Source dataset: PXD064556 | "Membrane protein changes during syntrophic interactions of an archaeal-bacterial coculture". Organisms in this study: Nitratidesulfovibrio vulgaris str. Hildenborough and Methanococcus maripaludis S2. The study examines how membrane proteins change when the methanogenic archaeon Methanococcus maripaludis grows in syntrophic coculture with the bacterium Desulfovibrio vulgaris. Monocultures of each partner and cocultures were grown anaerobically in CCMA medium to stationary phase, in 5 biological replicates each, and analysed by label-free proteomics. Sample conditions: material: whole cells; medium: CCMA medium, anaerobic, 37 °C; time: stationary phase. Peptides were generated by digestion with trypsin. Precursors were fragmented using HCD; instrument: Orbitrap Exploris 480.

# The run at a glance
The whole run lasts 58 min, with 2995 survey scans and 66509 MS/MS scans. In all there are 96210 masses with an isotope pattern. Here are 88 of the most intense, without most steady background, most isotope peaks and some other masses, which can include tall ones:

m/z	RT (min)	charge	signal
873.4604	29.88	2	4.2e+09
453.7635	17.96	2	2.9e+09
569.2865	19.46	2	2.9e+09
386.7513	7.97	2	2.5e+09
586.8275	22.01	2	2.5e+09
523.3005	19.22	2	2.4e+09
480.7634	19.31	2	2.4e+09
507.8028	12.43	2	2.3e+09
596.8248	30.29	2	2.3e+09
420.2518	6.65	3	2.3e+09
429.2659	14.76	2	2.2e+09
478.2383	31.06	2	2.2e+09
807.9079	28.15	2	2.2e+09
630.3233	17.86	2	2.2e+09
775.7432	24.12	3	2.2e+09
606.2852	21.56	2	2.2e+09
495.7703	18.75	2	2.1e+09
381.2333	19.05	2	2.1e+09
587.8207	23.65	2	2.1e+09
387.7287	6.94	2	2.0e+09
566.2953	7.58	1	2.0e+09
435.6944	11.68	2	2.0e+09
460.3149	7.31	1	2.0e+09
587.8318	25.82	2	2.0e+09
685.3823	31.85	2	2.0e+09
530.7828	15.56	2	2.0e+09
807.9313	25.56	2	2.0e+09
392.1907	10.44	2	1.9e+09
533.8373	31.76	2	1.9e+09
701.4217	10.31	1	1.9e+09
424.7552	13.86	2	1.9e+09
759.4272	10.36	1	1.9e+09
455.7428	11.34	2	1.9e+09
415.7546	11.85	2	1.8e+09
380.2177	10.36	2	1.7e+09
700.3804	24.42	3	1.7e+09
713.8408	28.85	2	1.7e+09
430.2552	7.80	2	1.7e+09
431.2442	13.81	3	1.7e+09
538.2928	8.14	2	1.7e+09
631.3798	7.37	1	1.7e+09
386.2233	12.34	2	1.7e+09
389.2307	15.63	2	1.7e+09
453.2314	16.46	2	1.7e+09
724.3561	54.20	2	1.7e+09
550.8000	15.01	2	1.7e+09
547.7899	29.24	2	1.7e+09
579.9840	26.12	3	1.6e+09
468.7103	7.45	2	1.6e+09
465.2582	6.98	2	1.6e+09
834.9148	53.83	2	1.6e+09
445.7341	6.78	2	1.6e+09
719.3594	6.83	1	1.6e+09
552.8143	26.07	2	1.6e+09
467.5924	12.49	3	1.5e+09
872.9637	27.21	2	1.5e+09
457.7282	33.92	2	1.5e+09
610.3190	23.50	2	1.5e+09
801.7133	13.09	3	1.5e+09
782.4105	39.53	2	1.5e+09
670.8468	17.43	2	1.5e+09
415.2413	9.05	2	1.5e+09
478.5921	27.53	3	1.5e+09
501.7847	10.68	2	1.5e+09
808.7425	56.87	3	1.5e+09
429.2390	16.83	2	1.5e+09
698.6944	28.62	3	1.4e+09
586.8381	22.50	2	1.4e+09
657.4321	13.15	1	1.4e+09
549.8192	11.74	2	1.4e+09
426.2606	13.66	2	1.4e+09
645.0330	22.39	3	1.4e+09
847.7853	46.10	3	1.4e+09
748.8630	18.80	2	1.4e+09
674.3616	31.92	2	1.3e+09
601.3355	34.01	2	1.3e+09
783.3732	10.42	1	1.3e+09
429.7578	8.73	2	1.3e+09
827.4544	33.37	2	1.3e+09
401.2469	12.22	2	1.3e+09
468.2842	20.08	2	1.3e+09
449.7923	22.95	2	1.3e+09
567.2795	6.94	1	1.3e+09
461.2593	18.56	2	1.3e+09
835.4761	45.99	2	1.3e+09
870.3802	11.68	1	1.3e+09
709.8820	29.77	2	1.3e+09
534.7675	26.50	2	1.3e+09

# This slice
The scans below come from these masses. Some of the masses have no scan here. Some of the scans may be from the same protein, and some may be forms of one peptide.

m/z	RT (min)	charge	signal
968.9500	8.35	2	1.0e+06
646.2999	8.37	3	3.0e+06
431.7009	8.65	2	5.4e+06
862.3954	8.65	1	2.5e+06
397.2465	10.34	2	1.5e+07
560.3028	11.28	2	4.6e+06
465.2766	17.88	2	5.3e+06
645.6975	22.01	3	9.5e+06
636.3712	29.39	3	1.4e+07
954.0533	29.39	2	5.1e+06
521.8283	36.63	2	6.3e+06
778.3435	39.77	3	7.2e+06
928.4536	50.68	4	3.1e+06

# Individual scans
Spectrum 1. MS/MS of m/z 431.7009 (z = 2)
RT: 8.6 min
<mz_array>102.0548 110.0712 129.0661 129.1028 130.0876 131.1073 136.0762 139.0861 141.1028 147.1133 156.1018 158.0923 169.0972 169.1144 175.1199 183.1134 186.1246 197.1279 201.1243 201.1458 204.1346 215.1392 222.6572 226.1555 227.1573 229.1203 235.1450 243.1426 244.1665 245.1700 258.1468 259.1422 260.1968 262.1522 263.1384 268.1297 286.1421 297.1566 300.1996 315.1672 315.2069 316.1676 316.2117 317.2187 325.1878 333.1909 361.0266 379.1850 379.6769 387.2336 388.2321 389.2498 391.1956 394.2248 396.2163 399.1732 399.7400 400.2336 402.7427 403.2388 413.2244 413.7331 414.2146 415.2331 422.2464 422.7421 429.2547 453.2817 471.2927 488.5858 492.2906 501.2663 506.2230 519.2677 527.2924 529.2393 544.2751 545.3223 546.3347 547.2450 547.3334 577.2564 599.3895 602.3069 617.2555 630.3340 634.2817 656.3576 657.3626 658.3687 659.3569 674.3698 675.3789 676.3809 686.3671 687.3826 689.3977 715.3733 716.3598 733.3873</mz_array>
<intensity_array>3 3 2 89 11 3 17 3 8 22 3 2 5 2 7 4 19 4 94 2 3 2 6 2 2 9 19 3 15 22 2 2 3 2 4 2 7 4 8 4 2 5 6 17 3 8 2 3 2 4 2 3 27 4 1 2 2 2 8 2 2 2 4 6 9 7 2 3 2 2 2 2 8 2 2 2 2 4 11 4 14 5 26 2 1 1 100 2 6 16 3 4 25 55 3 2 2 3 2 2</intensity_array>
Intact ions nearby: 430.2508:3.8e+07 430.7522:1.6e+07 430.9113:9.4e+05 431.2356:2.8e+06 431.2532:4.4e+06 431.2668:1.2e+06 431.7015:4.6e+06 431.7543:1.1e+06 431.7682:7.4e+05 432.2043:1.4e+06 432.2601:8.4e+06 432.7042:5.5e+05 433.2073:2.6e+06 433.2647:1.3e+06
Labelled peaks: 262.1522 = y2+ +RS, 391.1956 = y3+ +E, 506.2230 = y4+ +D, 577.2564 = y5+ +A, 634.2817 = y6+ +G, 229.1203 = b2+ +DI, 286.1421 = b3+ +G, 617.2555 = y6-NH3+, 268.1297 = b3-H2O+, 201.1243 = a2+, 258.1468 = a3+, 102.0548 = imm(E)
First choice: DIGADERS
Match confidence: confident
Other contenders: nothing close

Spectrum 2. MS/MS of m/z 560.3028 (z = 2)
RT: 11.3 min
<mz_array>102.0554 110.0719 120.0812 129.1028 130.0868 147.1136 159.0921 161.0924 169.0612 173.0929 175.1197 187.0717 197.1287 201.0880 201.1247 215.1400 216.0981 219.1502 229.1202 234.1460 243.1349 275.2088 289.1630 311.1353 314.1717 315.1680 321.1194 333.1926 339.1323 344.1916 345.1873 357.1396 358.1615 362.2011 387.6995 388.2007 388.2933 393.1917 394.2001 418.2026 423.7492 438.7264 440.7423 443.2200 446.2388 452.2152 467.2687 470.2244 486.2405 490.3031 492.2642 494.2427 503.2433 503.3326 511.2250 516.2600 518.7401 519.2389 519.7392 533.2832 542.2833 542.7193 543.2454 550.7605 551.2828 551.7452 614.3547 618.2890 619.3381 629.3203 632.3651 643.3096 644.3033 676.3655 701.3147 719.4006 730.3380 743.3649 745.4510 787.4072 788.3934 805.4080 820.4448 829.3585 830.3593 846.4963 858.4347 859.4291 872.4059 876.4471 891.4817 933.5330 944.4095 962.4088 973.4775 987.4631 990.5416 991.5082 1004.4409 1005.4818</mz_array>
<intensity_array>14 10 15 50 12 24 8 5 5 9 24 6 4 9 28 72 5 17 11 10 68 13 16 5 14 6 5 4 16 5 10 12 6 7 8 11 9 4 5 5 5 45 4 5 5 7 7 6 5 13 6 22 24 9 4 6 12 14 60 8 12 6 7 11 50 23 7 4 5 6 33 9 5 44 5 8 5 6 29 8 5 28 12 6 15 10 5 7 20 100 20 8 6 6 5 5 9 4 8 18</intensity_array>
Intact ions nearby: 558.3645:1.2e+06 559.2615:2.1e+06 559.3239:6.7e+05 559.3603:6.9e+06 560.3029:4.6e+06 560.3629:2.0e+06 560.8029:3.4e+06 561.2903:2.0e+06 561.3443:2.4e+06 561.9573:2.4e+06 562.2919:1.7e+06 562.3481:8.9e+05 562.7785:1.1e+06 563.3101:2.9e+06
Labelled peaks: 147.1136 = y1+ +K, 275.2088 = y2+ +K, 388.2933 = y3+ +I, 632.3651 = y5+ +ED, 745.4510 = y6+ +L, 846.4963 = y7+ +T, 423.7492 = y7++, 933.5330 = y8+ +S, 467.2687 = y8++, 990.5416 = y9+ +G, 187.0717 = b2+ +EG, 973.4775 = b9+, 129.1028 = y1-H2O+, 130.0868 = y1-NH3+, 614.3547 = y5-H2O+, 169.0612 = b2-H2O+, 357.1396 = b4-H2O+, 470.2244 = b5-H2O+, 102.0554 = a1+
First choice: EGSTLEDIKK
Match confidence: confident
Other contenders: nothing close

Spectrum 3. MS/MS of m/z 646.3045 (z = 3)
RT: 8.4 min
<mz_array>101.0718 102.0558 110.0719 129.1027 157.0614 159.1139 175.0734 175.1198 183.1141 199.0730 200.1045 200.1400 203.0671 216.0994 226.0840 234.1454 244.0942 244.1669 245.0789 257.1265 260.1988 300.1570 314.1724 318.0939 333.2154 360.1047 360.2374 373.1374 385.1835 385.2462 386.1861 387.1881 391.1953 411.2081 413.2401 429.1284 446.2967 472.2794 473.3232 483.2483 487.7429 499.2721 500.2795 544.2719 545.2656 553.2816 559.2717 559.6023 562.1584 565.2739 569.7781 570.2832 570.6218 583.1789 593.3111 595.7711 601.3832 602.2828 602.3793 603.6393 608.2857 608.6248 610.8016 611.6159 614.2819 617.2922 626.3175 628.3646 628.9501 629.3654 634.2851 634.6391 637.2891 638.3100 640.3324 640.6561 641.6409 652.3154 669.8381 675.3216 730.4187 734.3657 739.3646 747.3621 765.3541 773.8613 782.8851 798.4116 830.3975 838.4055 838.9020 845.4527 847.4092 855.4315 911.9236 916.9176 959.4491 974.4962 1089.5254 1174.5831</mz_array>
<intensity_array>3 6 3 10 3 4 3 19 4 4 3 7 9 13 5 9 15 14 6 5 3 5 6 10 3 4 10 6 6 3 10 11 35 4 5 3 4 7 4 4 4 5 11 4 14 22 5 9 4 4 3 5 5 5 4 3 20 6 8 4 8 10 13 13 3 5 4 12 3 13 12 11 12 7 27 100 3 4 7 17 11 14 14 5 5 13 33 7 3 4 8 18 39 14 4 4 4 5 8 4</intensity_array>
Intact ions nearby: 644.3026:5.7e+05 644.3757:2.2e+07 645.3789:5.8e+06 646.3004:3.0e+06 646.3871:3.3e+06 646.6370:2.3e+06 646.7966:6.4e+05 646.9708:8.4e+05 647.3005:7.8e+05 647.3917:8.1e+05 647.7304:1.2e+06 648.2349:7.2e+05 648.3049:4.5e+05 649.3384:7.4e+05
Labelled peaks: 391.1953 = y3+ +ERS, 634.2851 = y6+ +GAD, 747.3621 = y7+ +I, 610.8016 = y11++, 675.3216 = y12++ +E, 739.3646 = y13++ +K, 782.8851 = y14++ +S, 847.4092 = y15++ +E, 565.2739 = y15+++, 911.9236 = y16++ +E, 608.2857 = y16+++, 244.0942 = b2+ +NE, 373.1374 = b3+ +E, 595.7711 = b10++, 652.3154 = b11++ +I, 773.8613 = b14++ +GAD, 602.2828 = y11-NH3++, 838.4055 = y15-H2O++, 838.9020 = y15-NH3++, 226.0840 = b2-H2O+, 765.3541 = b14-NH3++, 216.0994 = a2+, 102.0558 = imm(E), 608.6248 = y16+++ 13C
First choice: NEESKETTRDIGADERS
Match confidence: confident
Other contenders: nothing close
Further peaks fit a co-eluting peptide: SDDQDEGAIGKR [z=2] - 175.1198 = y1+, 203.0671 = b2+, 318.0939 = b3+, 360.2374 = y3+, 473.3232 = y4+, 601.3832 = y6+, 845.4527 = y8+

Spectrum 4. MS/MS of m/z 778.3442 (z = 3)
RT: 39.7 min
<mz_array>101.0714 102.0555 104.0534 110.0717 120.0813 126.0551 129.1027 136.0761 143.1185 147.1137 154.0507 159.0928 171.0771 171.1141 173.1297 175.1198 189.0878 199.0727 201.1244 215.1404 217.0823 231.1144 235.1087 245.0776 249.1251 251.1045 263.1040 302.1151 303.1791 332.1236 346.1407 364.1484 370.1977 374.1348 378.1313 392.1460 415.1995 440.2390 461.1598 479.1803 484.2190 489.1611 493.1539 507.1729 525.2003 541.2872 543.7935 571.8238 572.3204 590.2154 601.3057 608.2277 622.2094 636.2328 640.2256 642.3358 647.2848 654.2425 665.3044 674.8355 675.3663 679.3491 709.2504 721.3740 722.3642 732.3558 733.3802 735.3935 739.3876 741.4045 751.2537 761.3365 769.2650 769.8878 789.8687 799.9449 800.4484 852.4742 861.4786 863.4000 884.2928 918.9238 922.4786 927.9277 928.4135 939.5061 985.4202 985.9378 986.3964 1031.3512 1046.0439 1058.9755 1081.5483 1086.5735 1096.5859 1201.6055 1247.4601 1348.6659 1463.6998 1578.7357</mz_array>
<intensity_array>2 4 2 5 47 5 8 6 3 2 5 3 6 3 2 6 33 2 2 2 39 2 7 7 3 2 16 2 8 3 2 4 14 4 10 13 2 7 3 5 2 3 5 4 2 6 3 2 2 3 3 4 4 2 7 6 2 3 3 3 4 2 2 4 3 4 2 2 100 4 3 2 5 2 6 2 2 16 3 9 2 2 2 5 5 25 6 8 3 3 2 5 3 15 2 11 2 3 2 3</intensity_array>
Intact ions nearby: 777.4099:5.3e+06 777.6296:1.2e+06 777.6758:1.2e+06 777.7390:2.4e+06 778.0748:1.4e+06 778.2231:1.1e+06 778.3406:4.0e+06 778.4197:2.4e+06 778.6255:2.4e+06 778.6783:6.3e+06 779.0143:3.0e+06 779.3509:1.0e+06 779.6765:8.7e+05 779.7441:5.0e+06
Labelled peaks: 175.1198 = y1+ +R, 303.1791 = y3+ +GA, 440.2390 = y4+ +H, 541.2872 = y5+ +T, 642.3358 = y6+ +T, 739.3876 = y7+ +P, 370.1977 = y7++, 852.4742 = y8+ +L, 939.5061 = y9+ +S, 1086.5735 = y10+ +F, 543.7935 = y10++, 1201.6055 = y11+ +D, 601.3057 = y11++, 1348.6659 = y12+ +F, 674.8355 = y12++, 1463.6998 = y13+ +D, 732.3558 = y13++, 1578.7357 = y14+ +D, 789.8687 = y14++, 863.4000 = y15++ +F, 927.9277 = y16++ +E, 1058.9755 = y18++ +FD, 217.0823 = b2+ +SE, 364.1484 = b3+ +F, 479.1803 = b4+ +D, 608.2277 = b5+ +E, 1247.4601 = b10+, 721.3740 = y7-H2O+, 722.3642 = y7-NH3+, 922.4786 = y9-NH3+, 918.9238 = y16-H2O++, 199.0727 = b2-H2O+, 346.1407 = b3-H2O+, 590.2154 = b5-H2O+, 189.0878 = a2+, 173.1297 = int SL-CO, 201.1244 = int SL, 235.1087 = int FS, 245.0776 = int DE, 263.1040 = int FD, 374.1348 = int EFD-H2O, 378.1313 = int FDD, 392.1460 = int EFD, 507.1729 = int DEFD, 525.2003 = int FDDF, 102.0555 = imm(E), 110.0717 = imm(H), 120.0813 = imm(F)
First choice: SEFDEFDDFDFSLPTTHGAR
Match confidence: confident
Other contenders: nothing close

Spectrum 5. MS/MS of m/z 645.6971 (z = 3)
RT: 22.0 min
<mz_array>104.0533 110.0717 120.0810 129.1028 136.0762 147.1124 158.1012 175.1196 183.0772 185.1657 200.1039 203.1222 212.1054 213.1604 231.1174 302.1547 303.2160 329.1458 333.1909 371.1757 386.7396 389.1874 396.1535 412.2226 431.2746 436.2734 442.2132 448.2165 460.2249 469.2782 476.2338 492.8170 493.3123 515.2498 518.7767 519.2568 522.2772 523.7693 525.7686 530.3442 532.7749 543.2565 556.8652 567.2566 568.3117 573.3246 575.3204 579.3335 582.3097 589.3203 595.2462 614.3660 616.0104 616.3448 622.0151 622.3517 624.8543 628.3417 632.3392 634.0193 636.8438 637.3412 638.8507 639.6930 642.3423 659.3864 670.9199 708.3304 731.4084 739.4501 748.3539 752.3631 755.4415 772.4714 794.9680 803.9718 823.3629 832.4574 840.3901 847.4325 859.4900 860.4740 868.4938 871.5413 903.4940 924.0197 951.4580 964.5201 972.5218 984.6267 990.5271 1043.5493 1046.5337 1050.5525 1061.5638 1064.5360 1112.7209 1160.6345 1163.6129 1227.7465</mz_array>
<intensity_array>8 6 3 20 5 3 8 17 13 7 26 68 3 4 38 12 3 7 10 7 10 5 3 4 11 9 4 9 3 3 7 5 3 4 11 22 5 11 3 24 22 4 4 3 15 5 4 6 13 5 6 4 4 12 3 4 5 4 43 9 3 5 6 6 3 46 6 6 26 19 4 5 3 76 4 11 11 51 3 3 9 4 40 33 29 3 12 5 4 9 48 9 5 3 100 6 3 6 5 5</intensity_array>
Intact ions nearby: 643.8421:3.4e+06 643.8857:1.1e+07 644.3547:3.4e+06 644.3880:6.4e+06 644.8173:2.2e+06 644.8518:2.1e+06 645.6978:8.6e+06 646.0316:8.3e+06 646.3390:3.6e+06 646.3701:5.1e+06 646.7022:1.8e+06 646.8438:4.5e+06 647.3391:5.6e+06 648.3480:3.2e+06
Labelled peaks: 175.1196 = y1+ +R, 303.2160 = y2+ +K, 431.2746 = y3+ +Q, 530.3442 = y4+ +V, 659.3864 = y5+ +E, 772.4714 = y6+ +L, 386.7396 = y6++, 871.5413 = y7+ +V, 436.2734 = y7++, 984.6267 = y8+ +L, 492.8170 = y8++, 1112.7209 = y9+ +K, 556.8652 = y9++, 1227.7465 = y10+ +D, 670.9199 = y11++ +L, 739.4501 = y12++ +H, 803.9718 = y13++ +E, 868.4938 = y14++ +E, 579.3335 = y14+++, 622.0151 = y15+++ +Q, 200.1039 = b2+ +AQ, 329.1458 = b3+ +E, 595.2462 = b5+ +EH, 708.3304 = b6+ +L, 823.3629 = b7+ +D, 951.4580 = b8+ +K, 476.2338 = b8++, 1064.5360 = b9+ +L, 532.7749 = b9++, 1163.6129 = b10+ +V, 582.3097 = b10++, 638.8507 = b11++ +L, 755.4415 = y6-NH3+, 794.9680 = y13-H2O++, 859.4900 = y14-H2O++, 183.0772 = b2-NH3+, 1046.5337 = b9-H2O+, 523.7693 = b9-H2O++, 567.2566 = a5+, 639.6930 = prec-H2O+++, 185.1657 = int LV-CO, 213.1604 = int LV, 396.1535 = int EEH, 110.0717 = imm(H), 622.3517 = y15+++ 13C
First choice: AQEEHLDKLVLEVQKR
Match confidence: confident
Other contenders: nothing close
Further peaks fit a co-eluting peptide: MVASATVLADSAR [z=2] - 231.1174 = b2+, 302.1547 = b3+, 333.1909 = y3+, 389.1874 = b4+, 448.2165 = y4+, 460.2249 = b5+, 519.2568 = y5+, 632.3392 = y6+, 731.4084 = y7+, 832.4574 = y8+, 903.4940 = y9+, 990.5271 = y10+, 1061.5638 = y11+, 1160.6345 = y12+

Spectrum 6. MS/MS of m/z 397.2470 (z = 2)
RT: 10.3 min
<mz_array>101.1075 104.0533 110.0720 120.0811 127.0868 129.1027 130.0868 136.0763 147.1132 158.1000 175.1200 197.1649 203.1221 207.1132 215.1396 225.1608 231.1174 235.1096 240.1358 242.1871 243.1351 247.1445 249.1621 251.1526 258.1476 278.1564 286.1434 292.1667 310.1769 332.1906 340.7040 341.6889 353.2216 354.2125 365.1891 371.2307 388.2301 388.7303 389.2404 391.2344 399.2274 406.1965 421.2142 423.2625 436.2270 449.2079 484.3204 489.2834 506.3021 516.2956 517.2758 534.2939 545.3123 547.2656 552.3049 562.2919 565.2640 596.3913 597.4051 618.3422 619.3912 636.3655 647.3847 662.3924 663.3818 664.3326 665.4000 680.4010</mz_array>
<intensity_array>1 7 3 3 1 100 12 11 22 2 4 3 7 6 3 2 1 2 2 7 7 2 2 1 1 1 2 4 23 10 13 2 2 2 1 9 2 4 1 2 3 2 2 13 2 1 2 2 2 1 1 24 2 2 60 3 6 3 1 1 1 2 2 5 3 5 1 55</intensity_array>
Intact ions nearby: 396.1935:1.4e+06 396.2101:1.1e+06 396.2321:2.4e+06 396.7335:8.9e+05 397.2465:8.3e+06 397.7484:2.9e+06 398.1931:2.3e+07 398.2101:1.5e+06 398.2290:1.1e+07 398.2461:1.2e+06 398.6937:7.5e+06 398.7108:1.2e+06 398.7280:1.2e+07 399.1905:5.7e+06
Labelled peaks: no ion series assigned
First choice: no confident match

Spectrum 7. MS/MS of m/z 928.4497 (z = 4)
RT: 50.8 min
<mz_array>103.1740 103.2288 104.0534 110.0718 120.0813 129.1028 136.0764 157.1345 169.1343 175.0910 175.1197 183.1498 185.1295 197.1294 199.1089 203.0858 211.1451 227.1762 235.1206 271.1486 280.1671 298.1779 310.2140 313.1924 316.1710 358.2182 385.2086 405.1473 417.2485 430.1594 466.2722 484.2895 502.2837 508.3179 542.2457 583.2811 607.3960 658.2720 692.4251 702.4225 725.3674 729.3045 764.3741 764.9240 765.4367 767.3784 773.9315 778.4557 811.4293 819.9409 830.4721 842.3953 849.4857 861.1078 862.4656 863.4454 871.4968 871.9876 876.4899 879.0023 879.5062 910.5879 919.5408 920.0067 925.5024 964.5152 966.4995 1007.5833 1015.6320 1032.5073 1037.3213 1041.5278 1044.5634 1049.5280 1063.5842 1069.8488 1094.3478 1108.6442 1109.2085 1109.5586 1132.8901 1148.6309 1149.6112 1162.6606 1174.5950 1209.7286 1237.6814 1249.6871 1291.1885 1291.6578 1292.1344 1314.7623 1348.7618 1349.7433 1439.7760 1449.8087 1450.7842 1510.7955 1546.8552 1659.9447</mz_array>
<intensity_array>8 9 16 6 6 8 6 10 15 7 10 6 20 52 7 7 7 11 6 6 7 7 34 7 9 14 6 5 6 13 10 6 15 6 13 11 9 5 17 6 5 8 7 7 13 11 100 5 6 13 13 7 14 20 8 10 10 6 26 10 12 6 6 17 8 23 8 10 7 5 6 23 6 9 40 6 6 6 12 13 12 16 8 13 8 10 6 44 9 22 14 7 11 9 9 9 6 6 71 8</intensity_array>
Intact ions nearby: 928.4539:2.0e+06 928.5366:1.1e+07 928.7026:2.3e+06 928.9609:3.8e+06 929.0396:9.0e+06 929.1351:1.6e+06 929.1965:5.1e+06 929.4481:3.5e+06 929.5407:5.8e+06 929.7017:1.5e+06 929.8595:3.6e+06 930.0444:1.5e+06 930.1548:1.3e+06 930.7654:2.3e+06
Labelled peaks: no ion series assigned
First choice: none found
A peptide near this m/z would explain some peaks: VPIPTVSVVDFTAILER [z=2] - 175.1197 = y1+, 197.1294 = b2+, 310.2140 = b3+, 417.2485 = y3+, 849.4857 = y7+, 964.5152 = y8+, 1007.5833 = b10+, 1063.5842 = y9+, 1249.6871 = y11+, 1546.8552 = y14+

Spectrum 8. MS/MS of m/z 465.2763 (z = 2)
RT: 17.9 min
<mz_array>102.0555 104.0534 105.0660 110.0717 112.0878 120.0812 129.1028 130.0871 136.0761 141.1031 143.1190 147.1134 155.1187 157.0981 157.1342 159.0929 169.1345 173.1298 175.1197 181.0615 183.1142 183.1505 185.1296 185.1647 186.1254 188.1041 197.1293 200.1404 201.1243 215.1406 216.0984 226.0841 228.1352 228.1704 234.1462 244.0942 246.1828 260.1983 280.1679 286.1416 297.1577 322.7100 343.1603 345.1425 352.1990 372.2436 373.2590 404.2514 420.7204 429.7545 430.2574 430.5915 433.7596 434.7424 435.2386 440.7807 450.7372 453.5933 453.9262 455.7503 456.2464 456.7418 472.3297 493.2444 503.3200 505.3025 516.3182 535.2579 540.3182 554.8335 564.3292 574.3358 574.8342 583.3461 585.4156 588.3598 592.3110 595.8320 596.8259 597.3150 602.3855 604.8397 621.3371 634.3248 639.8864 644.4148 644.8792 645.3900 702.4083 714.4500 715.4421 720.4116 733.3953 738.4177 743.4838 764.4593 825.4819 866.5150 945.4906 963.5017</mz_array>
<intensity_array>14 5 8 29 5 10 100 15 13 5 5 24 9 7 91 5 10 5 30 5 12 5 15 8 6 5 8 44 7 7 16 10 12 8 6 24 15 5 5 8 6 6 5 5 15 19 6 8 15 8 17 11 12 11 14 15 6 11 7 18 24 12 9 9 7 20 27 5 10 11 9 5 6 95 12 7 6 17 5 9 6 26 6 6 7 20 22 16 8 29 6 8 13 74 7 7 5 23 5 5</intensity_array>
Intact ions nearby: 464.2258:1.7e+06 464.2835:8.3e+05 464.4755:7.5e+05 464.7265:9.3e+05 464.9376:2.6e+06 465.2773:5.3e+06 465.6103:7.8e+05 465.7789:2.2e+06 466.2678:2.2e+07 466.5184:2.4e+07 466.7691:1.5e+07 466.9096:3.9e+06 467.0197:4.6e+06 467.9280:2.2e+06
Labelled peaks: 175.1197 = y1+ +R, 516.3182 = y4+ +DIL, 644.4148 = y5+ +K, 322.7100 = y5++, 743.4838 = y6+ +V, 372.2436 = y6++, 429.7545 = y7++ +D, 286.1416 = b3+ +ADV, 738.4177 = b7-NH3+, 112.0878 = imm(R-NH3)
First choice: ADVKDILR
Match confidence: probable
Other contenders: nothing close

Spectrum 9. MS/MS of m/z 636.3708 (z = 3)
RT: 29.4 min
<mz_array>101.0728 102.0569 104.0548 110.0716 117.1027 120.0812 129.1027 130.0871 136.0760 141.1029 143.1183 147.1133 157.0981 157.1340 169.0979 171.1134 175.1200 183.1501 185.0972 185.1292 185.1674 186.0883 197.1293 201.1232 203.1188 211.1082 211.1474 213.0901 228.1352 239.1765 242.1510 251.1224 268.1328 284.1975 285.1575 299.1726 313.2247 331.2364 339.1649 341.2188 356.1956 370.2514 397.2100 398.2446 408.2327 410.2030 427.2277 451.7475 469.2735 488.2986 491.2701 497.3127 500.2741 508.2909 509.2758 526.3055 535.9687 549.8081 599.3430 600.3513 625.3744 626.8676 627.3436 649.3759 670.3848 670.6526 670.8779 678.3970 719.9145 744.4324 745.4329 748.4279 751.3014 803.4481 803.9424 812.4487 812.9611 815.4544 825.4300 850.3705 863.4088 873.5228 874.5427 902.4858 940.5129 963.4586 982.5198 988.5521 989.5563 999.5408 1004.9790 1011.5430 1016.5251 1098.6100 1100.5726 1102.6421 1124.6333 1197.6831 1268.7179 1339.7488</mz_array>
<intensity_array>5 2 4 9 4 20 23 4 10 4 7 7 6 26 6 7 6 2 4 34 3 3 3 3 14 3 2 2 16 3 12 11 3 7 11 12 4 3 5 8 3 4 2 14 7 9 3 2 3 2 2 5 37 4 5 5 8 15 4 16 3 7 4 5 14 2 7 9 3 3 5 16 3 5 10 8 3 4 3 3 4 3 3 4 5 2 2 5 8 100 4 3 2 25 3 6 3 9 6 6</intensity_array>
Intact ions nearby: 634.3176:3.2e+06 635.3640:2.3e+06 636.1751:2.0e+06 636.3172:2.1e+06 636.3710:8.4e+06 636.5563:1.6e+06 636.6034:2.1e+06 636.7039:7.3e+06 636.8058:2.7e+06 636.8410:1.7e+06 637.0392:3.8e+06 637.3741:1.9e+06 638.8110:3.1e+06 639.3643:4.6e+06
Labelled peaks: 175.1200 = y1+ +R, 508.2909 = y4+ +YAV, 678.3970 = y6+ +GL, 815.4544 = y7+ +H, 408.2327 = y7++, 902.4858 = y8+ +S, 451.7475 = y8++, 999.5408 = y9+ +P, 500.2741 = y9++, 1098.6100 = y10+ +V, 549.8081 = y10++, 1197.6831 = y11+ +V, 599.3430 = y11++, 1268.7179 = y12+ +A, 1339.7488 = y13+ +A, 670.3848 = y13++, 719.9145 = y14++ +V, 748.4279 = y15++ +G, 812.4487 = y16++ +Q, 185.1292 = b2+ +AL, 284.1975 = b3+ +V, 469.2735 = b5+ +QG, 982.5198 = y9-NH3+, 803.4481 = y16-H2O++, 803.9424 = y16-NH3++, 157.1340 = a2+, 129.1027 = int GV-CO, 143.1183 = int VA-CO, 157.0981 = int GV, 171.1134 = int VA, 186.0883 = int QG, 197.1293 = int VP, 228.1352 = int VQ, 242.1510 = int VAA, 285.1575 = int VQG, 299.1726 = int GVAA, 341.2188 = int LVQ, 356.1956 = int QGVA, 398.2446 = int LVQG, 101.0728 = imm(Q), 110.0716 = imm(H), 136.0760 = imm(Y)
First choice: ALVQGVAAVVPSHGLYAVR
Match confidence: confident
Other contenders: nothing close

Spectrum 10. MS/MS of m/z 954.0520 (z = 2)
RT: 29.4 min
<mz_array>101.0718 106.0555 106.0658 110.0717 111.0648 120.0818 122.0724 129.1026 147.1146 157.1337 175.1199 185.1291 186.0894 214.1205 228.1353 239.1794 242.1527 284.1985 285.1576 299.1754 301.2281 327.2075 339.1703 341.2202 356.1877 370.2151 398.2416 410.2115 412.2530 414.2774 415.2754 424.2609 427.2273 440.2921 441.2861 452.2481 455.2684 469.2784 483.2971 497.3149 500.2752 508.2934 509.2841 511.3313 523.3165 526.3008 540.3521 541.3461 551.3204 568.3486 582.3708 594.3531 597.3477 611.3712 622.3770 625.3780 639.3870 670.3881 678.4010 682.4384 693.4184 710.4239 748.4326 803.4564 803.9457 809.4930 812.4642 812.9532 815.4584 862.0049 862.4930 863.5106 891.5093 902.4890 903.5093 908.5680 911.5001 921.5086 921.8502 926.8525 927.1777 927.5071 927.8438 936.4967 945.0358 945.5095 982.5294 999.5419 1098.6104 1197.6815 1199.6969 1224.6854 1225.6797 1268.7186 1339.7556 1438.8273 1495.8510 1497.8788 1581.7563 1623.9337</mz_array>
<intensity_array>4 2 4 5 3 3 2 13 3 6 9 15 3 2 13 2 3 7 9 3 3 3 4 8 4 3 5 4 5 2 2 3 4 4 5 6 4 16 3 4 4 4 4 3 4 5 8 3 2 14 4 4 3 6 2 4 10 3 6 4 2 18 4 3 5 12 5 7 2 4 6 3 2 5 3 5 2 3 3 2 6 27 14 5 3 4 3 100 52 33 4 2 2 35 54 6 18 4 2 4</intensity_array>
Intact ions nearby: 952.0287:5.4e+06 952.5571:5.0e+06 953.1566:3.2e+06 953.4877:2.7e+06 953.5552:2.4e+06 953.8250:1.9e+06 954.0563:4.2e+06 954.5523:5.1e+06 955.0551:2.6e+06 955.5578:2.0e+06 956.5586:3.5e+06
The same neutral mass as scan 9, in a different charge state and at about the same time. Shared peaks include scan 9's y9++, y10+, y11+, y12+, y13+, y13++, y15++ and y16++.
Labelled peaks: 175.1199 = y1+ +R, 508.2934 = y4+ +YAV, 678.4010 = y6+ +GL, 815.4584 = y7+ +H, 902.4890 = y8+ +S, 999.5419 = y9+ +P, 500.2752 = y9++, 1098.6104 = y10+ +V, 1197.6815 = y11+ +V, 1268.7186 = y12+ +A, 1339.7556 = y13+ +A, 670.3881 = y13++, 1438.8273 = y14+ +V, 1495.8510 = y15+ +G, 748.4326 = y15++, 812.4642 = y16++ +Q, 185.1291 = b2+ +AL, 284.1985 = b3+ +V, 469.2784 = b5+ +QG, 568.3486 = b6+ +V, 639.3870 = b7+ +A, 710.4239 = b8+ +A, 809.4930 = b9+ +V, 908.5680 = b10+ +V, 803.4564 = y16-H2O++, 803.9457 = y16-NH3++, 452.2481 = b5-NH3+, 551.3204 = b6-NH3+, 157.1337 = a2+, 441.2861 = a5+, 540.3521 = a6+, 186.0894 = int QG, 228.1353 = int VQ, 242.1527 = int VAA, 285.1576 = int VQG, 299.1754 = int GVAA, 341.2202 = int LVQ, 398.2416 = int LVQG, 101.0718 = imm(Q), 110.0717 = imm(H)
First choice: ALVQGVAAVVPSHGLYAVR
Match confidence: confident
Other contenders: nothing close

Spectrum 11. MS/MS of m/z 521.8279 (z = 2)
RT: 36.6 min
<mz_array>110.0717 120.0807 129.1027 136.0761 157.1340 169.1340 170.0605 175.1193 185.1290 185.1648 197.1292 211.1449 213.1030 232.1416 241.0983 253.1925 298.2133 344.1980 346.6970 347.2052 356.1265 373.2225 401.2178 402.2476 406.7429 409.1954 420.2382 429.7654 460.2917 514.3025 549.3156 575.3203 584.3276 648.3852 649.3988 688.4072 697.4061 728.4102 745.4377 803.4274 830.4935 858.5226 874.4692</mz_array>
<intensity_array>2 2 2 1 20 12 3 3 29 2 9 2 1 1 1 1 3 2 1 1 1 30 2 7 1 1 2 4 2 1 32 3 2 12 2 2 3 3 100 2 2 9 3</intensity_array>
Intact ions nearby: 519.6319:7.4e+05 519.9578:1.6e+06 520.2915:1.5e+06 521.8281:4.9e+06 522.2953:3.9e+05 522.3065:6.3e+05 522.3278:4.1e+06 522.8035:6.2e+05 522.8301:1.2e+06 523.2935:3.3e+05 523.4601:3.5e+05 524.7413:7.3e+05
Labelled peaks: 175.1193 = y1+ +R, 232.1416 = y2+ +G, 402.2476 = y4+ +GI, 549.3156 = y5+ +F, 648.3852 = y6+ +V, 745.4377 = y7+ +P, 373.2225 = y7++, 858.5226 = y8+ +I, 429.7654 = y8++, 185.1290 = b2+ +AI, 298.2133 = b3+ +I, 728.4102 = y7-NH3+, 157.1340 = a2+, 169.1340 = int PV-CO, 197.1292 = int PV, 211.1449 = int IP, 344.1980 = int PVF, 401.2178 = int PVFG, 514.3025 = int PVFGI, 120.0807 = imm(F)
First choice: AIIPVFGIGR
Match confidence: confident
Other contenders: nothing close

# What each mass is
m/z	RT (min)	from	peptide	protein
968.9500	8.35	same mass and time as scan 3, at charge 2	NEESKETTRDIGADERS	PilZ domain-containing protein (Q729X0)
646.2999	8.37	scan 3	NEESKETTRDIGADERS	PilZ domain-containing protein (Q729X0)
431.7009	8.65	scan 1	DIGADERS	PilZ domain-containing protein (Q729X0)
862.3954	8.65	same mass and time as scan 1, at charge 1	DIGADERS	PilZ domain-containing protein (Q729X0)
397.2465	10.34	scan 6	unassigned	-
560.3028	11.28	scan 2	EGSTLEDIKK	fttA
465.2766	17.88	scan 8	ADVKDILR	fttA
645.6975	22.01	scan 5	AQEEHLDKLVLEVQKR	PilZ domain-containing protein (Q729X0)
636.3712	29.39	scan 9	ALVQGVAAVVPSHGLYAVR	PilZ domain-containing protein (Q729X0)
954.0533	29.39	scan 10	ALVQGVAAVVPSHGLYAVR	PilZ domain-containing protein (Q729X0)
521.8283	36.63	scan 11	AIIPVFGIGR	fttA
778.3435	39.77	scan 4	SEFDEFDDFDFSLPTTHGAR	PilZ domain-containing protein (Q729X0)
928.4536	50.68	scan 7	unassigned	-

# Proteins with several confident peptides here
- Scans 1, 3, 4, 5, 9 and 10: 5 peptides of PilZ domain-containing protein (DVU_2227, Q729X0, Nitratidesulfovibrio vulgaris). These scans cover residues 2-21, 26-44, 104-119 and 131-147 of its 147 residues.
- Scans 2, 8 and 11: 3 peptides of Transcription termination factor FttA (fttA, Q6LZD5, Methanococcus maripaludis). These scans cover residues 115-124, 155-162 and 410-419 of its 635 residues.